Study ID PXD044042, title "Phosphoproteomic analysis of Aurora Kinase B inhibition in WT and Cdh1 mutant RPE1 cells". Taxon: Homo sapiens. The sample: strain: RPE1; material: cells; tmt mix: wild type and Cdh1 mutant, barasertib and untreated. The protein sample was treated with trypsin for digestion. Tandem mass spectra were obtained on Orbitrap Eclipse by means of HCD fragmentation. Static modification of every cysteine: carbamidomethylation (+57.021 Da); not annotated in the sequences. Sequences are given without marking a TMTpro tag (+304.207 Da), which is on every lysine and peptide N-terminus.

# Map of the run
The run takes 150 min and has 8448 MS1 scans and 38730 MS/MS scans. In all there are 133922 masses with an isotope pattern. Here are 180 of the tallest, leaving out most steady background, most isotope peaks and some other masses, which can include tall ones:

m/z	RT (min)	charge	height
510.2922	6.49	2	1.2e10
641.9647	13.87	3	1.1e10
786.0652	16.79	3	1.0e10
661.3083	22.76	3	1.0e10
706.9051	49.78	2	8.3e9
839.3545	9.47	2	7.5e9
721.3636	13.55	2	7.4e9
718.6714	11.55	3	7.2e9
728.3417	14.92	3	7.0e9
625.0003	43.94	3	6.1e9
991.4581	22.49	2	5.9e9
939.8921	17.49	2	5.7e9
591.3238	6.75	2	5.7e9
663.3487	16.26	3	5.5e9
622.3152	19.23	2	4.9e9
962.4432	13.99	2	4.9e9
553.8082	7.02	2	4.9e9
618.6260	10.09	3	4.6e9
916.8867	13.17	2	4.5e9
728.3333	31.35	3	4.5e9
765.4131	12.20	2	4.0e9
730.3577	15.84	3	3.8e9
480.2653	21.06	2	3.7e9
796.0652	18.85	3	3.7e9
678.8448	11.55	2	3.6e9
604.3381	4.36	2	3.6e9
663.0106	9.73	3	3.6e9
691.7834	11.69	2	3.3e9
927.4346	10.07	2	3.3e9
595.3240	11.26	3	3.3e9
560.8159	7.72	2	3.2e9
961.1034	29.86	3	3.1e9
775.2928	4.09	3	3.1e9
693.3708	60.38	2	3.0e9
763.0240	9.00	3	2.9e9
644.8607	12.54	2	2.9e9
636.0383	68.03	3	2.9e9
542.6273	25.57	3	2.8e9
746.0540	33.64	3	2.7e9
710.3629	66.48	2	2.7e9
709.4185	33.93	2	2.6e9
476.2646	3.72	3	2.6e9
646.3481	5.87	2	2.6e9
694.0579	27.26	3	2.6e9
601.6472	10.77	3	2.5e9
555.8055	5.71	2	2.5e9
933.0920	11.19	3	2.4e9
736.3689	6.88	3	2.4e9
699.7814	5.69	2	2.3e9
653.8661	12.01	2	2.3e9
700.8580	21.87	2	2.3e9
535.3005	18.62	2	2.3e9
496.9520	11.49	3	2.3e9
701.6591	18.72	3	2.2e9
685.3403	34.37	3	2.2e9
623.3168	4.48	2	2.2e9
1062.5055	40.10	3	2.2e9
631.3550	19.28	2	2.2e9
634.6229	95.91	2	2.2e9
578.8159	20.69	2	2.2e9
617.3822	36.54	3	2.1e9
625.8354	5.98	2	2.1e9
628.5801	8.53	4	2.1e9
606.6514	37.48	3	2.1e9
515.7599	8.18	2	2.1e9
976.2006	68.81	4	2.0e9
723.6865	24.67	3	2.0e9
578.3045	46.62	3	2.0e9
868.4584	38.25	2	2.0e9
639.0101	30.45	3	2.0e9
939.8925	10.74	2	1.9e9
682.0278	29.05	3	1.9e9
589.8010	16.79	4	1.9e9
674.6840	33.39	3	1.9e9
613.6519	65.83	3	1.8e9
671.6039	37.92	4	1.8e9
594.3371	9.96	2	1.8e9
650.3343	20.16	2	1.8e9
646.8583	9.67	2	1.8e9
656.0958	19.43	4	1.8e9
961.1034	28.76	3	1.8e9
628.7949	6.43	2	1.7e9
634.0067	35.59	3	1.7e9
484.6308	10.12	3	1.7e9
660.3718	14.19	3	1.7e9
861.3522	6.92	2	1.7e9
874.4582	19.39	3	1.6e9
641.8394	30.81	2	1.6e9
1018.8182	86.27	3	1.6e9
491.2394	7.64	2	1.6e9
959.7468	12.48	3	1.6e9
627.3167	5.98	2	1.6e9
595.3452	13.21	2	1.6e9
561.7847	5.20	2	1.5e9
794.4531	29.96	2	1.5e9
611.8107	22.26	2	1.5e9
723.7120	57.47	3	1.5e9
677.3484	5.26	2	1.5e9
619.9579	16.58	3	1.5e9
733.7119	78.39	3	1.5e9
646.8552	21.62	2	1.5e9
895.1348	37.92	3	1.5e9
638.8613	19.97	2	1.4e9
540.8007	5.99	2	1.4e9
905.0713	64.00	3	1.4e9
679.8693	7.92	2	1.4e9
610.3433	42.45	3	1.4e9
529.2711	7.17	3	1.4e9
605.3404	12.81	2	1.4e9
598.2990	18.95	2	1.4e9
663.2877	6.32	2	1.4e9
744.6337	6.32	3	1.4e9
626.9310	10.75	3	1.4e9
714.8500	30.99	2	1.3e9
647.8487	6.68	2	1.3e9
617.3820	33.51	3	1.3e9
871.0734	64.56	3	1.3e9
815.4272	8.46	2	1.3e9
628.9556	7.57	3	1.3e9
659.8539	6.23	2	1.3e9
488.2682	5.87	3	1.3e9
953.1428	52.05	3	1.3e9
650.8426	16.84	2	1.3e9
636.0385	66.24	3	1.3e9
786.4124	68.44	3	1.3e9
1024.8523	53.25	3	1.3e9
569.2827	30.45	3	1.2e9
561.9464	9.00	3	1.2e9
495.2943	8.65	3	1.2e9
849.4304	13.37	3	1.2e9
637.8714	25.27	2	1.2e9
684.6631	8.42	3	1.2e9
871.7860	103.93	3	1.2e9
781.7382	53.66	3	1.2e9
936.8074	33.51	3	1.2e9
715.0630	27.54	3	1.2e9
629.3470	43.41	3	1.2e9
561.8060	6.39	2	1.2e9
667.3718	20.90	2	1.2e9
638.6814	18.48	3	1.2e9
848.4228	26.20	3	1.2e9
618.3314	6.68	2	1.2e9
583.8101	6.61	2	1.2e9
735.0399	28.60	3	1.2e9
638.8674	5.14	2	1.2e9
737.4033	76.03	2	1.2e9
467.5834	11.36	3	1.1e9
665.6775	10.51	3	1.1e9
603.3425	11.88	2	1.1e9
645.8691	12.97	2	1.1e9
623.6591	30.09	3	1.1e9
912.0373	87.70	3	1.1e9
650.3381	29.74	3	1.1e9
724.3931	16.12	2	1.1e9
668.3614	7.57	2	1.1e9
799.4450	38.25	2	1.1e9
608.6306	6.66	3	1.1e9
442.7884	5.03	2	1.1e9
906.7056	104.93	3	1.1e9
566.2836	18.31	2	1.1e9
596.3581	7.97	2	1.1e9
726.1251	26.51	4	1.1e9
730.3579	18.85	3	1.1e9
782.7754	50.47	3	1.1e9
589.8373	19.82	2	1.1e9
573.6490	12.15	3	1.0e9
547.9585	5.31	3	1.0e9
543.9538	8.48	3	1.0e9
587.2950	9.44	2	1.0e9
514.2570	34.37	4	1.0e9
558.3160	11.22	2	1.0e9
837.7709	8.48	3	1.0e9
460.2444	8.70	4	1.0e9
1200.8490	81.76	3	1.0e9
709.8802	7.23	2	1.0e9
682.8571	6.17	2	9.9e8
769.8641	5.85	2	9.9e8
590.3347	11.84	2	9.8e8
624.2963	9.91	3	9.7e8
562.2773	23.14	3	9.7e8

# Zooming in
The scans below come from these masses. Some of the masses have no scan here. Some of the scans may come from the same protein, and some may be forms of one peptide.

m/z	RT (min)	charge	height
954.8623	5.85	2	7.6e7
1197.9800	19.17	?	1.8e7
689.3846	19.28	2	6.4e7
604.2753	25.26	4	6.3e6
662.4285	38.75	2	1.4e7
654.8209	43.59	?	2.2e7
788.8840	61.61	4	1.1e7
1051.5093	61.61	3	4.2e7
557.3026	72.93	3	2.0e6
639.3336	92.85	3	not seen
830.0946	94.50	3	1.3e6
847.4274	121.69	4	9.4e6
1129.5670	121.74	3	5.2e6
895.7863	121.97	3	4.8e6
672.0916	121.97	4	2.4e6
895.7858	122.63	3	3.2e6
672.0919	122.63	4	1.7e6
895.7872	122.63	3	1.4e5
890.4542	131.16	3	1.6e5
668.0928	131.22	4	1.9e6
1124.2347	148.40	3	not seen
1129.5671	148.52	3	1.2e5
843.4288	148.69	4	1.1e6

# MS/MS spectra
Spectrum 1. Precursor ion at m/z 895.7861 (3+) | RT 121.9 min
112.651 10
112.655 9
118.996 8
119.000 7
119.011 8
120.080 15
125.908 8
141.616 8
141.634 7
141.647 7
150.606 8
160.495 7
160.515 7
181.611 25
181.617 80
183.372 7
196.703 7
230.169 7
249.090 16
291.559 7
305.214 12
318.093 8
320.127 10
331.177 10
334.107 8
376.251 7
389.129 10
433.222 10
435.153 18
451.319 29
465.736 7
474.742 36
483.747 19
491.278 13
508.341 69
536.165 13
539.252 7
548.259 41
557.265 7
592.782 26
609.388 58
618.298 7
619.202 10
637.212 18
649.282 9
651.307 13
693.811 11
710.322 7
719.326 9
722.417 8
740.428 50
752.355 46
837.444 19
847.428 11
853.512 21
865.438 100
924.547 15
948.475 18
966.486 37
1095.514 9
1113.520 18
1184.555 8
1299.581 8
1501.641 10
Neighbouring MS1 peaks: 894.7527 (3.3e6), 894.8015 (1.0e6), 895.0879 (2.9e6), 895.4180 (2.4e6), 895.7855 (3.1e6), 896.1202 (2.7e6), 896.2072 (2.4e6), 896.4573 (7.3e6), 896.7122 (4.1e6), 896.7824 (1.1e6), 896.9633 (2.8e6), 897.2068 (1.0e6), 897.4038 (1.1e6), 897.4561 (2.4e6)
Ion assignments:
  451.32 y1
  508.34 y2
  609.39 y3
  740.43 y4
  853.51 y5
  924.55 y6
  376.25 b1
  491.28 b2
  651.31 b3
  752.36 b4
  865.44 b5
  966.49 b6
  1113.52 b7
  1184.56 b8
  1299.58 b9
  1501.64 b11
  722.42 y4-H2O
  847.43 b5-H2O
  948.48 b6-H2O
  1095.51 b7-H2O
  837.44 a5
  249.09 TM(ox) internal
  318.09 DSD internal
  320.13 TM(ox)A internal
  334.11 M(ox)AD internal
  389.13 ADSD internal
  435.15 TM(ox)AD internal
  120.08 imm(F)
  305.21 intact tag
Peptide call: ADCTITM(ox)ADSDFLALMTGK
Assignment confidence: 99%
Source protein: Sterol carrier protein 2 (SCP2, P22307)

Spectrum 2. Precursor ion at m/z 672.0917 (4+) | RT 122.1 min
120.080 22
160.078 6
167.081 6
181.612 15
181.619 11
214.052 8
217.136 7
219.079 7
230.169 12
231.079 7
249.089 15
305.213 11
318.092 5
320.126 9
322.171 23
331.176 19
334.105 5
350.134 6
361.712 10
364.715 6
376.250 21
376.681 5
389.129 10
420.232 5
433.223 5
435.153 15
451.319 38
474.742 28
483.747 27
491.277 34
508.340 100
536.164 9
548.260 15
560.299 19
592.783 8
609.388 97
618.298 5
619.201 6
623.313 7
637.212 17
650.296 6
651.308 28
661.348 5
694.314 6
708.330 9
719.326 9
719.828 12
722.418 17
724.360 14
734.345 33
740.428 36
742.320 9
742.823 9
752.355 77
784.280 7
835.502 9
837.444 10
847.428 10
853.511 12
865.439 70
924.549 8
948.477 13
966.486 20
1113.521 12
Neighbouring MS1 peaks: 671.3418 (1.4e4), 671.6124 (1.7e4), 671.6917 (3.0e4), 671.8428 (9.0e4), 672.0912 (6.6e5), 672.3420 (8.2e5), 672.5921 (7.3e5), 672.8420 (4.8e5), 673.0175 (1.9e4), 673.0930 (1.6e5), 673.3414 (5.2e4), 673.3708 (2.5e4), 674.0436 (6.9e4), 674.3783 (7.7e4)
Same neutral mass as scan 1, in a different charge state and at about the same time. Recurring here: that scan's b6, b7, y1, y2, y3, y4, y5 and y6.
Ion assignments:
  451.32 y1
  508.34 y2
  609.39 y3
  740.43 y4
  853.51 y5
  924.55 y6
  376.25 b1
  491.28 b2
  651.31 b3
  752.36 b4
  865.44 b5
  966.49 b6
  1113.52 b7
  722.42 y4-H2O
  361.71 y4-H2O++
  835.50 y5-H2O
  734.35 b4-H2O
  847.43 b5-H2O
  948.48 b6-H2O
  623.31 a3
  724.36 a4
  837.44 a5
  219.08 M(ox)A internal
  231.08 TM(ox)-H2O internal
  249.09 TM(ox) internal
  318.09 DSD internal
  320.13 TM(ox)A internal
  334.11 M(ox)AD internal
  350.13 SDF internal
  389.13 ADSD internal
  435.15 TM(ox)AD internal
  120.08 imm(F)
  305.21 intact tag
Peptide call: ADCTITM(ox)ADSDFLALMTGK
Assignment confidence: 99%
Source protein: Sterol carrier protein 2 (SCP2, P22307)

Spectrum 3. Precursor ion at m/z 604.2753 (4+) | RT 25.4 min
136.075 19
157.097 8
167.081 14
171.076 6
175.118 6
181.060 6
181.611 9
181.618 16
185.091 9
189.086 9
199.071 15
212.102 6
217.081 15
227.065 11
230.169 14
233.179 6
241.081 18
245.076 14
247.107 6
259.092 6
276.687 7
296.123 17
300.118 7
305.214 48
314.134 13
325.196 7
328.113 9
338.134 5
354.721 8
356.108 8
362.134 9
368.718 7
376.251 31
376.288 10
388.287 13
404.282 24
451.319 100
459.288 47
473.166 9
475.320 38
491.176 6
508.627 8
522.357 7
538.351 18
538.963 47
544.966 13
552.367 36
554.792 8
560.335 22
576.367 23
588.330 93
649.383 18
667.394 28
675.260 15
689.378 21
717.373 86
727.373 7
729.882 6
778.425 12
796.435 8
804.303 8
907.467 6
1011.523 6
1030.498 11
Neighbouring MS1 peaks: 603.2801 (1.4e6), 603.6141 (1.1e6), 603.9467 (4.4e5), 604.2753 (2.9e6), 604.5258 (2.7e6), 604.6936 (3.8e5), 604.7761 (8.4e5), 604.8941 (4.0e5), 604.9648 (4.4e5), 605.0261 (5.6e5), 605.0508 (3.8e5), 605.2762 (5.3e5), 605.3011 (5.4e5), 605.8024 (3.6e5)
Ion assignments:
  451.32 y1
  552.37 y2
  276.69 y2++
  667.39 y3
  796.44 y4
  459.29 b2
  588.33 b3
  717.37 b4
  1030.50 b7
  649.38 y3-H2O
  325.20 y3-H2O++
  778.43 y4-H2O
  907.47 y5-H2O
  560.34 a3
  689.38 a4
  157.10 PS-CO internal
  167.08 PS-H2O internal
  185.09 PS internal
  189.09 SE-CO internal
  199.07 SE-H2O internal
  217.08 SE internal
  227.07 DE-H2O internal
  241.08 EE-H2O internal
  245.08 DE internal
  259.09 EE internal
  296.12 EPS-H2O internal
  314.13 EPS internal
  136.08 imm(Y)
  305.21 intact tag
Peptide call: PGEEPSEYT(ph)DEEDTK
Assignment confidence: 55%
Close rivals: PGEEPS(ph)EYTDEEDTK (confidence 20%); PGEEPSEY(ph)TDEEDTK (confidence 20%)
Positional isomers that this scan does not fully resolve.
Source protein: Membrane-associated progesterone receptor component 2 (PGRMC2, O15173)

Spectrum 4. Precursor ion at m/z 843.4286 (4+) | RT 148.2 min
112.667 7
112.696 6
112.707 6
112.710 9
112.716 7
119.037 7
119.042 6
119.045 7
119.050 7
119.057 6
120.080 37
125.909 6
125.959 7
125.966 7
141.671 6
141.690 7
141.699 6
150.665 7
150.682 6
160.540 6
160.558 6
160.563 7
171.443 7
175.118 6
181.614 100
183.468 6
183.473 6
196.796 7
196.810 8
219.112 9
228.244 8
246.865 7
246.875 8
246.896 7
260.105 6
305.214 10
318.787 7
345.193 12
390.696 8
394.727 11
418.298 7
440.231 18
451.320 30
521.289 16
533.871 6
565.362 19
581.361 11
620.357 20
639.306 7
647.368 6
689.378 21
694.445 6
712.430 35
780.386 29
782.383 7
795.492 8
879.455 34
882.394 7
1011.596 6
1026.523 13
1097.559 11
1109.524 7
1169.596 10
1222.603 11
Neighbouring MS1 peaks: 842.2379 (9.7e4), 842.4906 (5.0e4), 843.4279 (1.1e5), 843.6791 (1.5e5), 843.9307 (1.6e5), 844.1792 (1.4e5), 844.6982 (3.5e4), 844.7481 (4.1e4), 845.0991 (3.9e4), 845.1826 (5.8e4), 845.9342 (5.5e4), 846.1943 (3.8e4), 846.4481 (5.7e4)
Ion assignments:
  451.32 y1
  565.36 y2
  712.43 y3
  521.29 b2
  620.36 b3
  780.39 b4
  879.46 b5
  1026.52 b6
  1097.56 b7
  120.08 imm(F)
  305.21 intact tag
Peptide call: TDVCVFAAQEDLETMQAFAQVFNK
Assignment confidence: 90%
Source protein: eIF5-mimic protein 2 (BZW1, Q7L1Q6)

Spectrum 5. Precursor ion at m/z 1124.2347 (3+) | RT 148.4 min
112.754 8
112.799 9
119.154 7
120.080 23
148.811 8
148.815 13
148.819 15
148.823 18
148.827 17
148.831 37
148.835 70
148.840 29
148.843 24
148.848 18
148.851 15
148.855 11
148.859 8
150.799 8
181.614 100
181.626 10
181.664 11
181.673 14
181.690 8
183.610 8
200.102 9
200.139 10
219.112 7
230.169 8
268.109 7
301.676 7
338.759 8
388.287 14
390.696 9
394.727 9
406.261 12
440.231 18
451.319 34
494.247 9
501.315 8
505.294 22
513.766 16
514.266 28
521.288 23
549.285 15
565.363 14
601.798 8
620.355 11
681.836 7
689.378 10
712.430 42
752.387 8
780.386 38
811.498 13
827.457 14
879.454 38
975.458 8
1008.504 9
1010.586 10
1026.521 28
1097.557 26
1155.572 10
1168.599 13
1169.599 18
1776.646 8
Same neutral mass as scan 4, in a different charge state and at about the same time. The peaks in common include scan 4's b3, b4, b5, b6, b7, y1, y2 and y3.
Ion assignments:
  451.32 y1
  565.36 y2
  712.43 y3
  811.50 y4
  1010.59 y6
  406.26 b1
  521.29 b2
  620.36 b3
  780.39 b4
  879.45 b5
  1026.52 b6
  1097.56 b7
  1168.60 b8
  1008.50 b6-H2O
  752.39 a4
  120.08 imm(F)
  1169.60 b8 isotope
Peptide call: TDVCVFAAQEDLETMQAFAQVFNK
Assignment confidence: 99%
Source protein: eIF5-mimic protein 2 (BZW1, Q7L1Q6)

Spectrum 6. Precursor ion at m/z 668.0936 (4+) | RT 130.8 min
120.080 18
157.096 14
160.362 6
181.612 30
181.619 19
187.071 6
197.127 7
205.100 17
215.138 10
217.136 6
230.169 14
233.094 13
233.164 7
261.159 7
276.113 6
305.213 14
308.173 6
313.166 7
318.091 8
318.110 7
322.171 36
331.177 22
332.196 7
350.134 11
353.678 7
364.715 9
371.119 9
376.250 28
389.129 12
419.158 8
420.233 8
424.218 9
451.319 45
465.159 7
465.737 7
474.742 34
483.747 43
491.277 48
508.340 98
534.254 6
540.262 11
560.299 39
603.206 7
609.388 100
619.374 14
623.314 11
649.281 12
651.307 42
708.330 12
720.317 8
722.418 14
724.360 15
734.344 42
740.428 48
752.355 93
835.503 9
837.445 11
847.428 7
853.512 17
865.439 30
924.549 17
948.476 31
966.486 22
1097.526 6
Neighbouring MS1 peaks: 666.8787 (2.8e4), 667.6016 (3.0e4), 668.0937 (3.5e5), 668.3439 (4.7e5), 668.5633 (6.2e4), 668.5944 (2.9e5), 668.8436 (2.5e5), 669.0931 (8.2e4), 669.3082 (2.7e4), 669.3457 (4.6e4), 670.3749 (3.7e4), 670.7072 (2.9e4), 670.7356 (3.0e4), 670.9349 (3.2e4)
Against scan 1, this peptide measures about 15.99 Da lighter. Shared peaks include that scan's b5, b6, y1, y2, y3, y4, y5 and y6. Moved by the same mass: that scan's b7 to 1097.53.
Ion assignments:
  451.32 y1
  508.34 y2
  609.39 y3
  740.43 y4
  853.51 y5
  924.55 y6
  376.25 b1
  491.28 b2
  651.31 b3
  752.36 b4
  865.44 b5
  966.49 b6
  1097.53 b7
  722.42 y4-H2O
  835.50 y5-H2O
  734.34 b4-H2O
  847.43 b5-H2O
  948.48 b6-H2O
  623.31 a3
  724.36 a4
  837.45 a5
  187.07 AD internal
  197.13 TI-H2O internal
  205.10 TM-CO internal
  215.14 TI internal
  233.09 TM internal
  233.16 FL-CO internal
  261.16 FL internal
  318.09 DSD internal
  318.11 MAD internal
  332.20 FLA internal
  350.13 SDF internal
  389.13 ADSD internal
  419.16 TMAD internal
  465.16 DSDF internal
  120.08 imm(F)
  305.21 intact tag
Peptide call: ADCTITMADSDFLALMTGK
Assignment confidence: 99%
Source protein: Sterol carrier protein 2 (SCP2, P22307)

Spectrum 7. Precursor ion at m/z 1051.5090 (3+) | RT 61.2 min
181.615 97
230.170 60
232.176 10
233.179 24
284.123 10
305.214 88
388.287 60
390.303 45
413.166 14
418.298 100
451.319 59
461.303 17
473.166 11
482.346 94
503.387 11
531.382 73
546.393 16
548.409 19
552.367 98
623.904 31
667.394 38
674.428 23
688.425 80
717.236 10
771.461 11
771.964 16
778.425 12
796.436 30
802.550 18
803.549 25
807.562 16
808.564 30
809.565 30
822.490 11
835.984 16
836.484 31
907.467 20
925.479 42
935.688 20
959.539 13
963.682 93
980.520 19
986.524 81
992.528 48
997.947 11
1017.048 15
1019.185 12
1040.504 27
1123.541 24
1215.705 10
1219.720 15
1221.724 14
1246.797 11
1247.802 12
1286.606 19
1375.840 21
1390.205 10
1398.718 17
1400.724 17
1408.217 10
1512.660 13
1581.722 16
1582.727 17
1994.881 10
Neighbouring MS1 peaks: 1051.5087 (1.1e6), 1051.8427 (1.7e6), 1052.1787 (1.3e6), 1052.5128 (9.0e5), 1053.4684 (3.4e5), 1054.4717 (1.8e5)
Ion assignments:
  451.32 y1
  552.37 y2
  667.39 y3
  796.44 y4
  925.48 y5
  1040.50 y6
  418.30 b1
  531.38 b2
  963.68 b3
  482.35 b3++
  1246.80 b6
  623.90 b6++
  1375.84 b7
  688.43 b7++
  778.43 y4-H2O
  907.47 y5-H2O
  1123.54 y7-H3PO4
  1286.61 y8-H3PO4
  771.46 b9-H3PO4++
  835.98 b10-H3PO4++
  390.30 a1
  503.39 a2
  935.69 a3
  284.12 PGE internal
  413.17 PGEE internal
  546.39 LK internal
  305.21 intact tag
  771.96 b9-H3PO4++ isotope
  836.48 b10-H3PO4++ isotope
  1247.80 b6 isotope
Peptide call: LLKPGEEPS(ph)EYT(ph)DEEDTK
Assignment confidence: 98%
Source protein: Membrane-associated progesterone receptor component 2 (PGRMC2, O15173)

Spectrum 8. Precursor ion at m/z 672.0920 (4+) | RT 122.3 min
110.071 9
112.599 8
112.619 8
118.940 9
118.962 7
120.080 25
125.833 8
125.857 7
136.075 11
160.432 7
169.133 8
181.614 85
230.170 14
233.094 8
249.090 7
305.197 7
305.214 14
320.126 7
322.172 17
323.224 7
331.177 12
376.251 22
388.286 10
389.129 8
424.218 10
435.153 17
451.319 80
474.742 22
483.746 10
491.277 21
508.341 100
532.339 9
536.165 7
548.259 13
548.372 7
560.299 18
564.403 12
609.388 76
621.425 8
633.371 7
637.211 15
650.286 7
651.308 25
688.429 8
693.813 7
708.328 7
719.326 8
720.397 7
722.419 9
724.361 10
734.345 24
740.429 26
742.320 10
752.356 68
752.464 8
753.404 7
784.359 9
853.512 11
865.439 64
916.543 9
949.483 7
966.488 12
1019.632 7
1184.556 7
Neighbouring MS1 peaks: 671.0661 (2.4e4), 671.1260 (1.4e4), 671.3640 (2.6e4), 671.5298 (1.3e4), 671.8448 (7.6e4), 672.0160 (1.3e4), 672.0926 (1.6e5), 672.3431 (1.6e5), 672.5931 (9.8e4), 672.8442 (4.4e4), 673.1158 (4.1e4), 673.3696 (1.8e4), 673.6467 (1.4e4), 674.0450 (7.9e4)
The same precursor as scan 2 and at about the same time. Recurring here: scan 2's b4, b5, b6, y1, y2, y3, y4 and y5.
Ion assignments:
  451.32 y1
  508.34 y2
  609.39 y3
  305.20 y3++
  740.43 y4
  853.51 y5
  376.25 b1
  491.28 b2
  651.31 b3
  752.36 b4
  865.44 b5
  966.49 b6
  1184.56 b8
  722.42 y4-H2O
  1019.63 y7-H2O
  734.35 b4-H2O
  724.36 a4
  233.09 MT internal
  249.09 TM(ox) internal
  320.13 TM(ox)A internal
  389.13 ADSD internal
  435.15 TM(ox)AD internal
  120.08 imm(F)
  305.21 intact tag
Peptide call: ADCTITM(ox)ADSDFLALMTGK
Assignment confidence: 99%
Source protein: Sterol carrier protein 2 (SCP2, P22307)

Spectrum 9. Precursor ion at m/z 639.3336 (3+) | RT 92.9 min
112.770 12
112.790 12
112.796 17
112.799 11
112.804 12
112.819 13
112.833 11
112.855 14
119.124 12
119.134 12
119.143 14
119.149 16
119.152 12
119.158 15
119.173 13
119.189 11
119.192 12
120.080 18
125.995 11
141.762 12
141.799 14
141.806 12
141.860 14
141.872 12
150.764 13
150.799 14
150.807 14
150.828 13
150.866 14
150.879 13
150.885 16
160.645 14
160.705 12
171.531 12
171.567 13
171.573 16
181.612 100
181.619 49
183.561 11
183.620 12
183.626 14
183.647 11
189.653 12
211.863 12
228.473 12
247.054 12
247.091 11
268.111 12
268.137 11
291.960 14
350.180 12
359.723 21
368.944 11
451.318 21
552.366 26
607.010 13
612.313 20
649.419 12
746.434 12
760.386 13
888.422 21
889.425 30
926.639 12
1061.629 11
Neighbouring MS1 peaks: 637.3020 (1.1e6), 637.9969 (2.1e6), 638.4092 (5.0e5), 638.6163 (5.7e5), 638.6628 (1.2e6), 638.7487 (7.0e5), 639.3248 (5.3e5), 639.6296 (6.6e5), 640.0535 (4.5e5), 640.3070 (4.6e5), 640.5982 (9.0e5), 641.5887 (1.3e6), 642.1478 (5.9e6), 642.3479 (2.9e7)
Ion assignments:
  451.32 y1
  552.37 y2
  649.42 y3
  612.31 b2
  888.42 b4
  359.72 y4-H3PO4++
  120.08 imm(F)
Peptide call: FCFEVLS(ph)PTK
Assignment confidence: 90%
Source protein: Arf-GAP with coiled-coil, ANK repeat and PH domain-containing protein 3 (ACAP3, Q96P50)

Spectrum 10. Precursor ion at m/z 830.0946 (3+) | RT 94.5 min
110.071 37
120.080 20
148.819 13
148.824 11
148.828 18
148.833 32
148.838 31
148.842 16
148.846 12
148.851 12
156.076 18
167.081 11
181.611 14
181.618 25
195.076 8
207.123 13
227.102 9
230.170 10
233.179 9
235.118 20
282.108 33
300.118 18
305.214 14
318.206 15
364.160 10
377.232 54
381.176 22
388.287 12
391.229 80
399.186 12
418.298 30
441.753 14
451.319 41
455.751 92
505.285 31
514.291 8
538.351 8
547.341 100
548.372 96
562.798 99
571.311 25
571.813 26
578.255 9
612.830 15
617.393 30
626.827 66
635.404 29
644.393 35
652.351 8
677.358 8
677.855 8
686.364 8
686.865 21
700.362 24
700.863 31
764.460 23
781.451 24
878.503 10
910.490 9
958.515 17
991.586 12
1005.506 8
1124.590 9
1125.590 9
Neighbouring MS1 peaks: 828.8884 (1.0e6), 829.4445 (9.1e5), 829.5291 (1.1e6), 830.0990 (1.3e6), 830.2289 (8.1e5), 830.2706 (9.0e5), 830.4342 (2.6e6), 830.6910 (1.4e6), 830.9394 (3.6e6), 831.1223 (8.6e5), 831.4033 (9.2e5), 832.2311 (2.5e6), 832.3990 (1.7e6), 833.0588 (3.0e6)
Ion assignments:
  451.32 y1
  548.37 y2
  418.30 b1
  547.34 b2
  644.39 b3
  781.45 b4
  391.23 b4++
  910.49 b5
  455.75 b5++
  505.29 b6++
  1124.59 b7
  562.80 b7++
  626.83 b8++
  700.36 b9++
  617.39 y3-H3PO4
  764.46 y4-H3PO4
  878.50 y5-H3PO4
  991.59 y6-H3PO4
  207.12 PH-CO internal
  227.10 EP internal
  235.12 PH internal
  364.16 EPH internal
  578.26 PHEVD internal
  110.07 imm(H)
  120.08 imm(F)
  305.21 intact tag
  700.86 b9++ isotope
  1125.59 b7 isotope
Peptide call: LEPHEVDQFLNFS(ph)PK
Assignment confidence: 99%
Source protein: Cyclic AMP-responsive element-binding protein 3-like protein 2 (CREB3L2, Q70SY1)

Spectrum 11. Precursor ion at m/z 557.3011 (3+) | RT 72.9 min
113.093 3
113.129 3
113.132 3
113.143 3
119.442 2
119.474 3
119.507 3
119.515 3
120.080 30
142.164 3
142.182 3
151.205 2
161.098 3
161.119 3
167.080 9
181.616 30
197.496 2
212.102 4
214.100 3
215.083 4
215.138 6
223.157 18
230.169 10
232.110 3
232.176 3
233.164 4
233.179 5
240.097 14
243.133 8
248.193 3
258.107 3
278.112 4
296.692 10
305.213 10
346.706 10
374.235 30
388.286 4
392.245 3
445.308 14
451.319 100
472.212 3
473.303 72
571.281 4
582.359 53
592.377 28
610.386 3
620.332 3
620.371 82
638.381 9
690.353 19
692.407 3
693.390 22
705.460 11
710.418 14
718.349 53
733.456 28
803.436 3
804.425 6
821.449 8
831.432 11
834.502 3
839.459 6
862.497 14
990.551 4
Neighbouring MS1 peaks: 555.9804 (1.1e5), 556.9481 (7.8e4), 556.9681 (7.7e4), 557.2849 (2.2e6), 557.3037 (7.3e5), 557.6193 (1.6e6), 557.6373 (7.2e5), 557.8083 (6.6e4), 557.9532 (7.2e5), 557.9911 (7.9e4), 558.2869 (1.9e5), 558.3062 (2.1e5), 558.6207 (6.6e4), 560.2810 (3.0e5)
Ion assignments:
  451.32 y1
  582.36 y2
  710.42 y3
  839.46 y4
  472.21 b1
  571.28 b2
  718.35 b3
  831.43 b4
  692.41 y3-H2O
  693.39 y3-NH3
  821.45 y4-H2O
  473.30 b2-H3PO4
  620.37 b3-H3PO4
  733.46 b4-H3PO4
  862.50 b5-H3PO4
  990.55 b6-H3PO4
  690.35 a3
  803.44 a4
  215.14 LE-CO internal
  240.10 EQ-H2O internal
  243.13 LE internal
  258.11 EQ internal
  120.08 imm(F)
  305.21 intact tag
Peptide call: S(ph)VFLEQMK
Assignment confidence: 99%
Source protein: eIF5-mimic protein 2 (BZW1, Q7L1Q6)

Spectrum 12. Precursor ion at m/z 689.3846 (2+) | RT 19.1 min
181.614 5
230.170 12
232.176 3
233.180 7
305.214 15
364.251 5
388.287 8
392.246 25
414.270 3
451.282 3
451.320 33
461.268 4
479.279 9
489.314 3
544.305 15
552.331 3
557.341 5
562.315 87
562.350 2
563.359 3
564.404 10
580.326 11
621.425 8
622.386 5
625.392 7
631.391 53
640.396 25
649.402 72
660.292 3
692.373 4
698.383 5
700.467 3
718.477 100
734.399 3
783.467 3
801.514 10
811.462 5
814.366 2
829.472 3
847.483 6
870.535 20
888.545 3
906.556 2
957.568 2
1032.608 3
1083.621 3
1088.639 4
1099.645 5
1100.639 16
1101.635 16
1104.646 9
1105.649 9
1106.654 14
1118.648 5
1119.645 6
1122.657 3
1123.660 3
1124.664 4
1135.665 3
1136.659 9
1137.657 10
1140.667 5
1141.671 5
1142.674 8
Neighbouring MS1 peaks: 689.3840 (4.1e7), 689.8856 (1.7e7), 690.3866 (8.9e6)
Ion assignments:
  451.32 y1
  564.40 y2
  621.43 y3
  718.48 y4
  392.25 b1
  479.28 b2
  660.29 b3
  814.37 b5
  700.47 y4-H2O
  801.51 y5-H3PO4
  888.55 y6-H3PO4
  461.27 b2-H2O
  562.32 b3-H3PO4
  829.47 b6-H3PO4
  364.25 a1
  451.28 a2
  640.40 precursor-H3PO4++
  305.21 intact tag
Peptide call: SST(ph)PGLK
Assignment confidence: 99%
Source protein: Transducin-like enhancer protein 3 (TLE3, Q04726)

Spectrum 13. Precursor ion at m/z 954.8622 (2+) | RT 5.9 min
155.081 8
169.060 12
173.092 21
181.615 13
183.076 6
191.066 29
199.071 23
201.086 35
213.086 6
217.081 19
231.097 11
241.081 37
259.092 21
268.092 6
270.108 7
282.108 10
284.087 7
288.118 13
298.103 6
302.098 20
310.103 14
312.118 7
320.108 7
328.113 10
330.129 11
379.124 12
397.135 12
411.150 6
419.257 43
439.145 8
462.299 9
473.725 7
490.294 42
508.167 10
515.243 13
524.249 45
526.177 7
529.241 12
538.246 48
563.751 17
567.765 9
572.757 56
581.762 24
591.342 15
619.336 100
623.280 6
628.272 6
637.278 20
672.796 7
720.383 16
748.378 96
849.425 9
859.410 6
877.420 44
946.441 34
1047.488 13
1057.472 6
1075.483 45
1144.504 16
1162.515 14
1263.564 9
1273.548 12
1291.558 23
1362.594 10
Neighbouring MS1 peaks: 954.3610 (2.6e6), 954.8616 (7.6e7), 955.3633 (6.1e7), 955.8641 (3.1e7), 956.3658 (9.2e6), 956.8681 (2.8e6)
Ion assignments:
  191.07 y2
  320.11 y3
  419.26 b1
  490.29 b2
  619.34 b3
  748.38 b4
  877.42 b5
  302.10 y3-H2O
  859.41 b5-H2O
  946.44 b6-H3PO4
  1075.48 b7-H3PO4
  1162.52 b8-H3PO4
  1291.56 b9-H3PO4
  1362.59 b10-H3PO4
  462.30 a2
  591.34 a3
  720.38 a4
  849.43 a5
  173.09 AE-CO internal
  183.08 AE-H2O internal
  199.07 ES-H2O internal
  201.09 AE internal
  217.08 ES internal
  231.10 EE-CO internal
  241.08 EE-H2O internal
  259.09 EE internal
  270.11 SEA-H2O internal
  288.12 SEA internal
  312.12 AEE-H2O internal
  330.13 AEE internal
Peptide call: NAEEES(ph)ESEAEEGD
Assignment confidence: 99%
Source protein: eIF5-mimic protein 2 (BZW1, Q7L1Q6)

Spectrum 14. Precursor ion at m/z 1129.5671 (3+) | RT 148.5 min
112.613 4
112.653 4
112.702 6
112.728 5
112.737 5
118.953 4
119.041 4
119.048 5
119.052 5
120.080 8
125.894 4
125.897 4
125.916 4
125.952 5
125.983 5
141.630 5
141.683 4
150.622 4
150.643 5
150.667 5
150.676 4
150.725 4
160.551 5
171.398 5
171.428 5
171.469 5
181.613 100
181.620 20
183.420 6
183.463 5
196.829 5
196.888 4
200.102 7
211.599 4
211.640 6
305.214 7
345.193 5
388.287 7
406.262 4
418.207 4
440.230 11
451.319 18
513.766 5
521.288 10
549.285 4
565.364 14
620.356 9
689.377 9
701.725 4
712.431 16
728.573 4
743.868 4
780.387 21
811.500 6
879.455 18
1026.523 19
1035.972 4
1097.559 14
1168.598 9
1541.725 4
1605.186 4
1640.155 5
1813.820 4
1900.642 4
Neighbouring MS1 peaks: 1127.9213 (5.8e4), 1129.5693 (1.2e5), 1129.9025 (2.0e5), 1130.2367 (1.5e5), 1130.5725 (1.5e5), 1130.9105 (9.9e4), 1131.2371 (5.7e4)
Against scan 4, this peptide measures about 15.99 Da heavier. The peaks in common include scan 4's b3, b4, b5, b6, b7, y1, y2 and y3.
Ion assignments:
  451.32 y1
  565.36 y2
  712.43 y3
  811.50 y4
  406.26 b1
  521.29 b2
  620.36 b3
  780.39 b4
  879.46 b5
  1026.52 b6
  1097.56 b7
  1168.60 b8
  418.21 FAAQ internal
  120.08 imm(F)
  305.21 intact tag
Peptide call: TDVCVFAAQEDLETM(ox)QAFAQVFNK
Assignment confidence: 99%
Source protein: eIF5-mimic protein 2 (BZW1, Q7L1Q6)

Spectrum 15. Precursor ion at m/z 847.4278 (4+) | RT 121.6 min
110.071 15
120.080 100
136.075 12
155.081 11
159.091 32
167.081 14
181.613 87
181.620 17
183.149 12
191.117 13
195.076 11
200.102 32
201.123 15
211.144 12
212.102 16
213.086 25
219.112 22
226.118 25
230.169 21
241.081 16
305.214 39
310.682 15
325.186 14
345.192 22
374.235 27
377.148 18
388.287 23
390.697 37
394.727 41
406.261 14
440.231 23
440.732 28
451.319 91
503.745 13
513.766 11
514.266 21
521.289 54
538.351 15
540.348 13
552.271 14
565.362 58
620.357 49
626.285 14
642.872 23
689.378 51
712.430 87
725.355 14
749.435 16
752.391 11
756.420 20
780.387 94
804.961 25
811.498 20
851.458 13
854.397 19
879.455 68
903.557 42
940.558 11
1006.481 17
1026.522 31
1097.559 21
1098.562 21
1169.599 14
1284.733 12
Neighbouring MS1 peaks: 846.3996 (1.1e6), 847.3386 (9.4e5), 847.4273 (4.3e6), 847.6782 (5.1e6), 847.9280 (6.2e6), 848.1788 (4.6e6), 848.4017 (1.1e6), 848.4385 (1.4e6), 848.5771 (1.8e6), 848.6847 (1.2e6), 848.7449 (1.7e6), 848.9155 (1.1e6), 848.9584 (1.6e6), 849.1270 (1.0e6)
The same neutral mass as scan 14, in a different charge state, but 27 min earlier. Shared peaks include that scan's b4, b5, b6, b7, y1, y2, y3 and y4.
Ion assignments:
  451.32 y1
  565.36 y2
  712.43 y3
  811.50 y4
  406.26 b1
  521.29 b2
  620.36 b3
  780.39 b4
  879.46 b5
  1026.52 b6
  1097.56 b7
  752.39 a4
  851.46 a5
  377.15 TM(ox)Q internal
  120.08 imm(F)
  305.21 intact tag
  1098.56 b7 isotope
Peptide call: TDVCVFAAQEDLETM(ox)QAFAQVFNK
Assignment confidence: 99%
Source protein: eIF5-mimic protein 2 (BZW1, Q7L1Q6)

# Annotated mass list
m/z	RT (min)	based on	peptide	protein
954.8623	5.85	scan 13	NAEEES(ph)ESEAEEGD	BZW1
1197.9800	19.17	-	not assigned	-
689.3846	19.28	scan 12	SST(ph)PGLK	TLE3
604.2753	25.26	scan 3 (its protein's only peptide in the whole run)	PGEEPSEYT(ph)DEEDTK (site uncertain)	PGRMC2 (rests on one peptide)
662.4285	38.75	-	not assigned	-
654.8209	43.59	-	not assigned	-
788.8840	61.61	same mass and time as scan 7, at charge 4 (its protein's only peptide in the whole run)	LLKPGEEPS(ph)EYT(ph)DEEDTK	PGRMC2 (rests on one peptide)
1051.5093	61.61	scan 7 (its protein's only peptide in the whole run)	LLKPGEEPS(ph)EYT(ph)DEEDTK	PGRMC2 (rests on one peptide)
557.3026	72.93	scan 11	S(ph)VFLEQMK	BZW1
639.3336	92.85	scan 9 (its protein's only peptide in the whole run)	FCFEVLS(ph)PTK	ACAP3 (rests on one peptide)
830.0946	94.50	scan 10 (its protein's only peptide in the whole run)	LEPHEVDQFLNFS(ph)PK	CREB3L2 (rests on one peptide)
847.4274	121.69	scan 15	TDVCVFAAQEDLETM(ox)QAFAQVFNK	BZW1
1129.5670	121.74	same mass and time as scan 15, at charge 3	TDVCVFAAQEDLETM(ox)QAFAQVFNK	BZW1
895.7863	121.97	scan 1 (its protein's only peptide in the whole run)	ADCTITM(ox)ADSDFLALMTGK	SCP2 (rests on one peptide)
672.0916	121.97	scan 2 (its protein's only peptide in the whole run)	ADCTITM(ox)ADSDFLALMTGK	SCP2 (rests on one peptide)
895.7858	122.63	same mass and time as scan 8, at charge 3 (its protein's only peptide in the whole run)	ADCTITM(ox)ADSDFLALMTGK	SCP2 (rests on one peptide)
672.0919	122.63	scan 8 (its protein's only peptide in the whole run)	ADCTITM(ox)ADSDFLALMTGK	SCP2 (rests on one peptide)
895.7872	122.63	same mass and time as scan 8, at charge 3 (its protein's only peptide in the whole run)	ADCTITM(ox)ADSDFLALMTGK	SCP2 (rests on one peptide)
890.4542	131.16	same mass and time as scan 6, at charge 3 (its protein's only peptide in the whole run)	ADCTITMADSDFLALMTGK	SCP2 (rests on one peptide)
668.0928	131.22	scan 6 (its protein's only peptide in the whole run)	ADCTITMADSDFLALMTGK	SCP2 (rests on one peptide)
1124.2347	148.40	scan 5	TDVCVFAAQEDLETMQAFAQVFNK	BZW1
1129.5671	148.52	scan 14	TDVCVFAAQEDLETM(ox)QAFAQVFNK	BZW1
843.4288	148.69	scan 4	TDVCVFAAQEDLETMQAFAQVFNK	BZW1

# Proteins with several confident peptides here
- Scans 3 and 7: 2 peptides of Membrane-associated progesterone receptor component 2 (PGRMC2, O15173). These scans cover residues 200-217 of its 223 residues.
- Scans 4, 5, 11, 13, 14 and 15: 3 peptides of eIF5-mimic protein 2 (BZW1, Q7L1Q6). These scans cover residues 93-116, 391-398 and 406-419 of its 419 residues.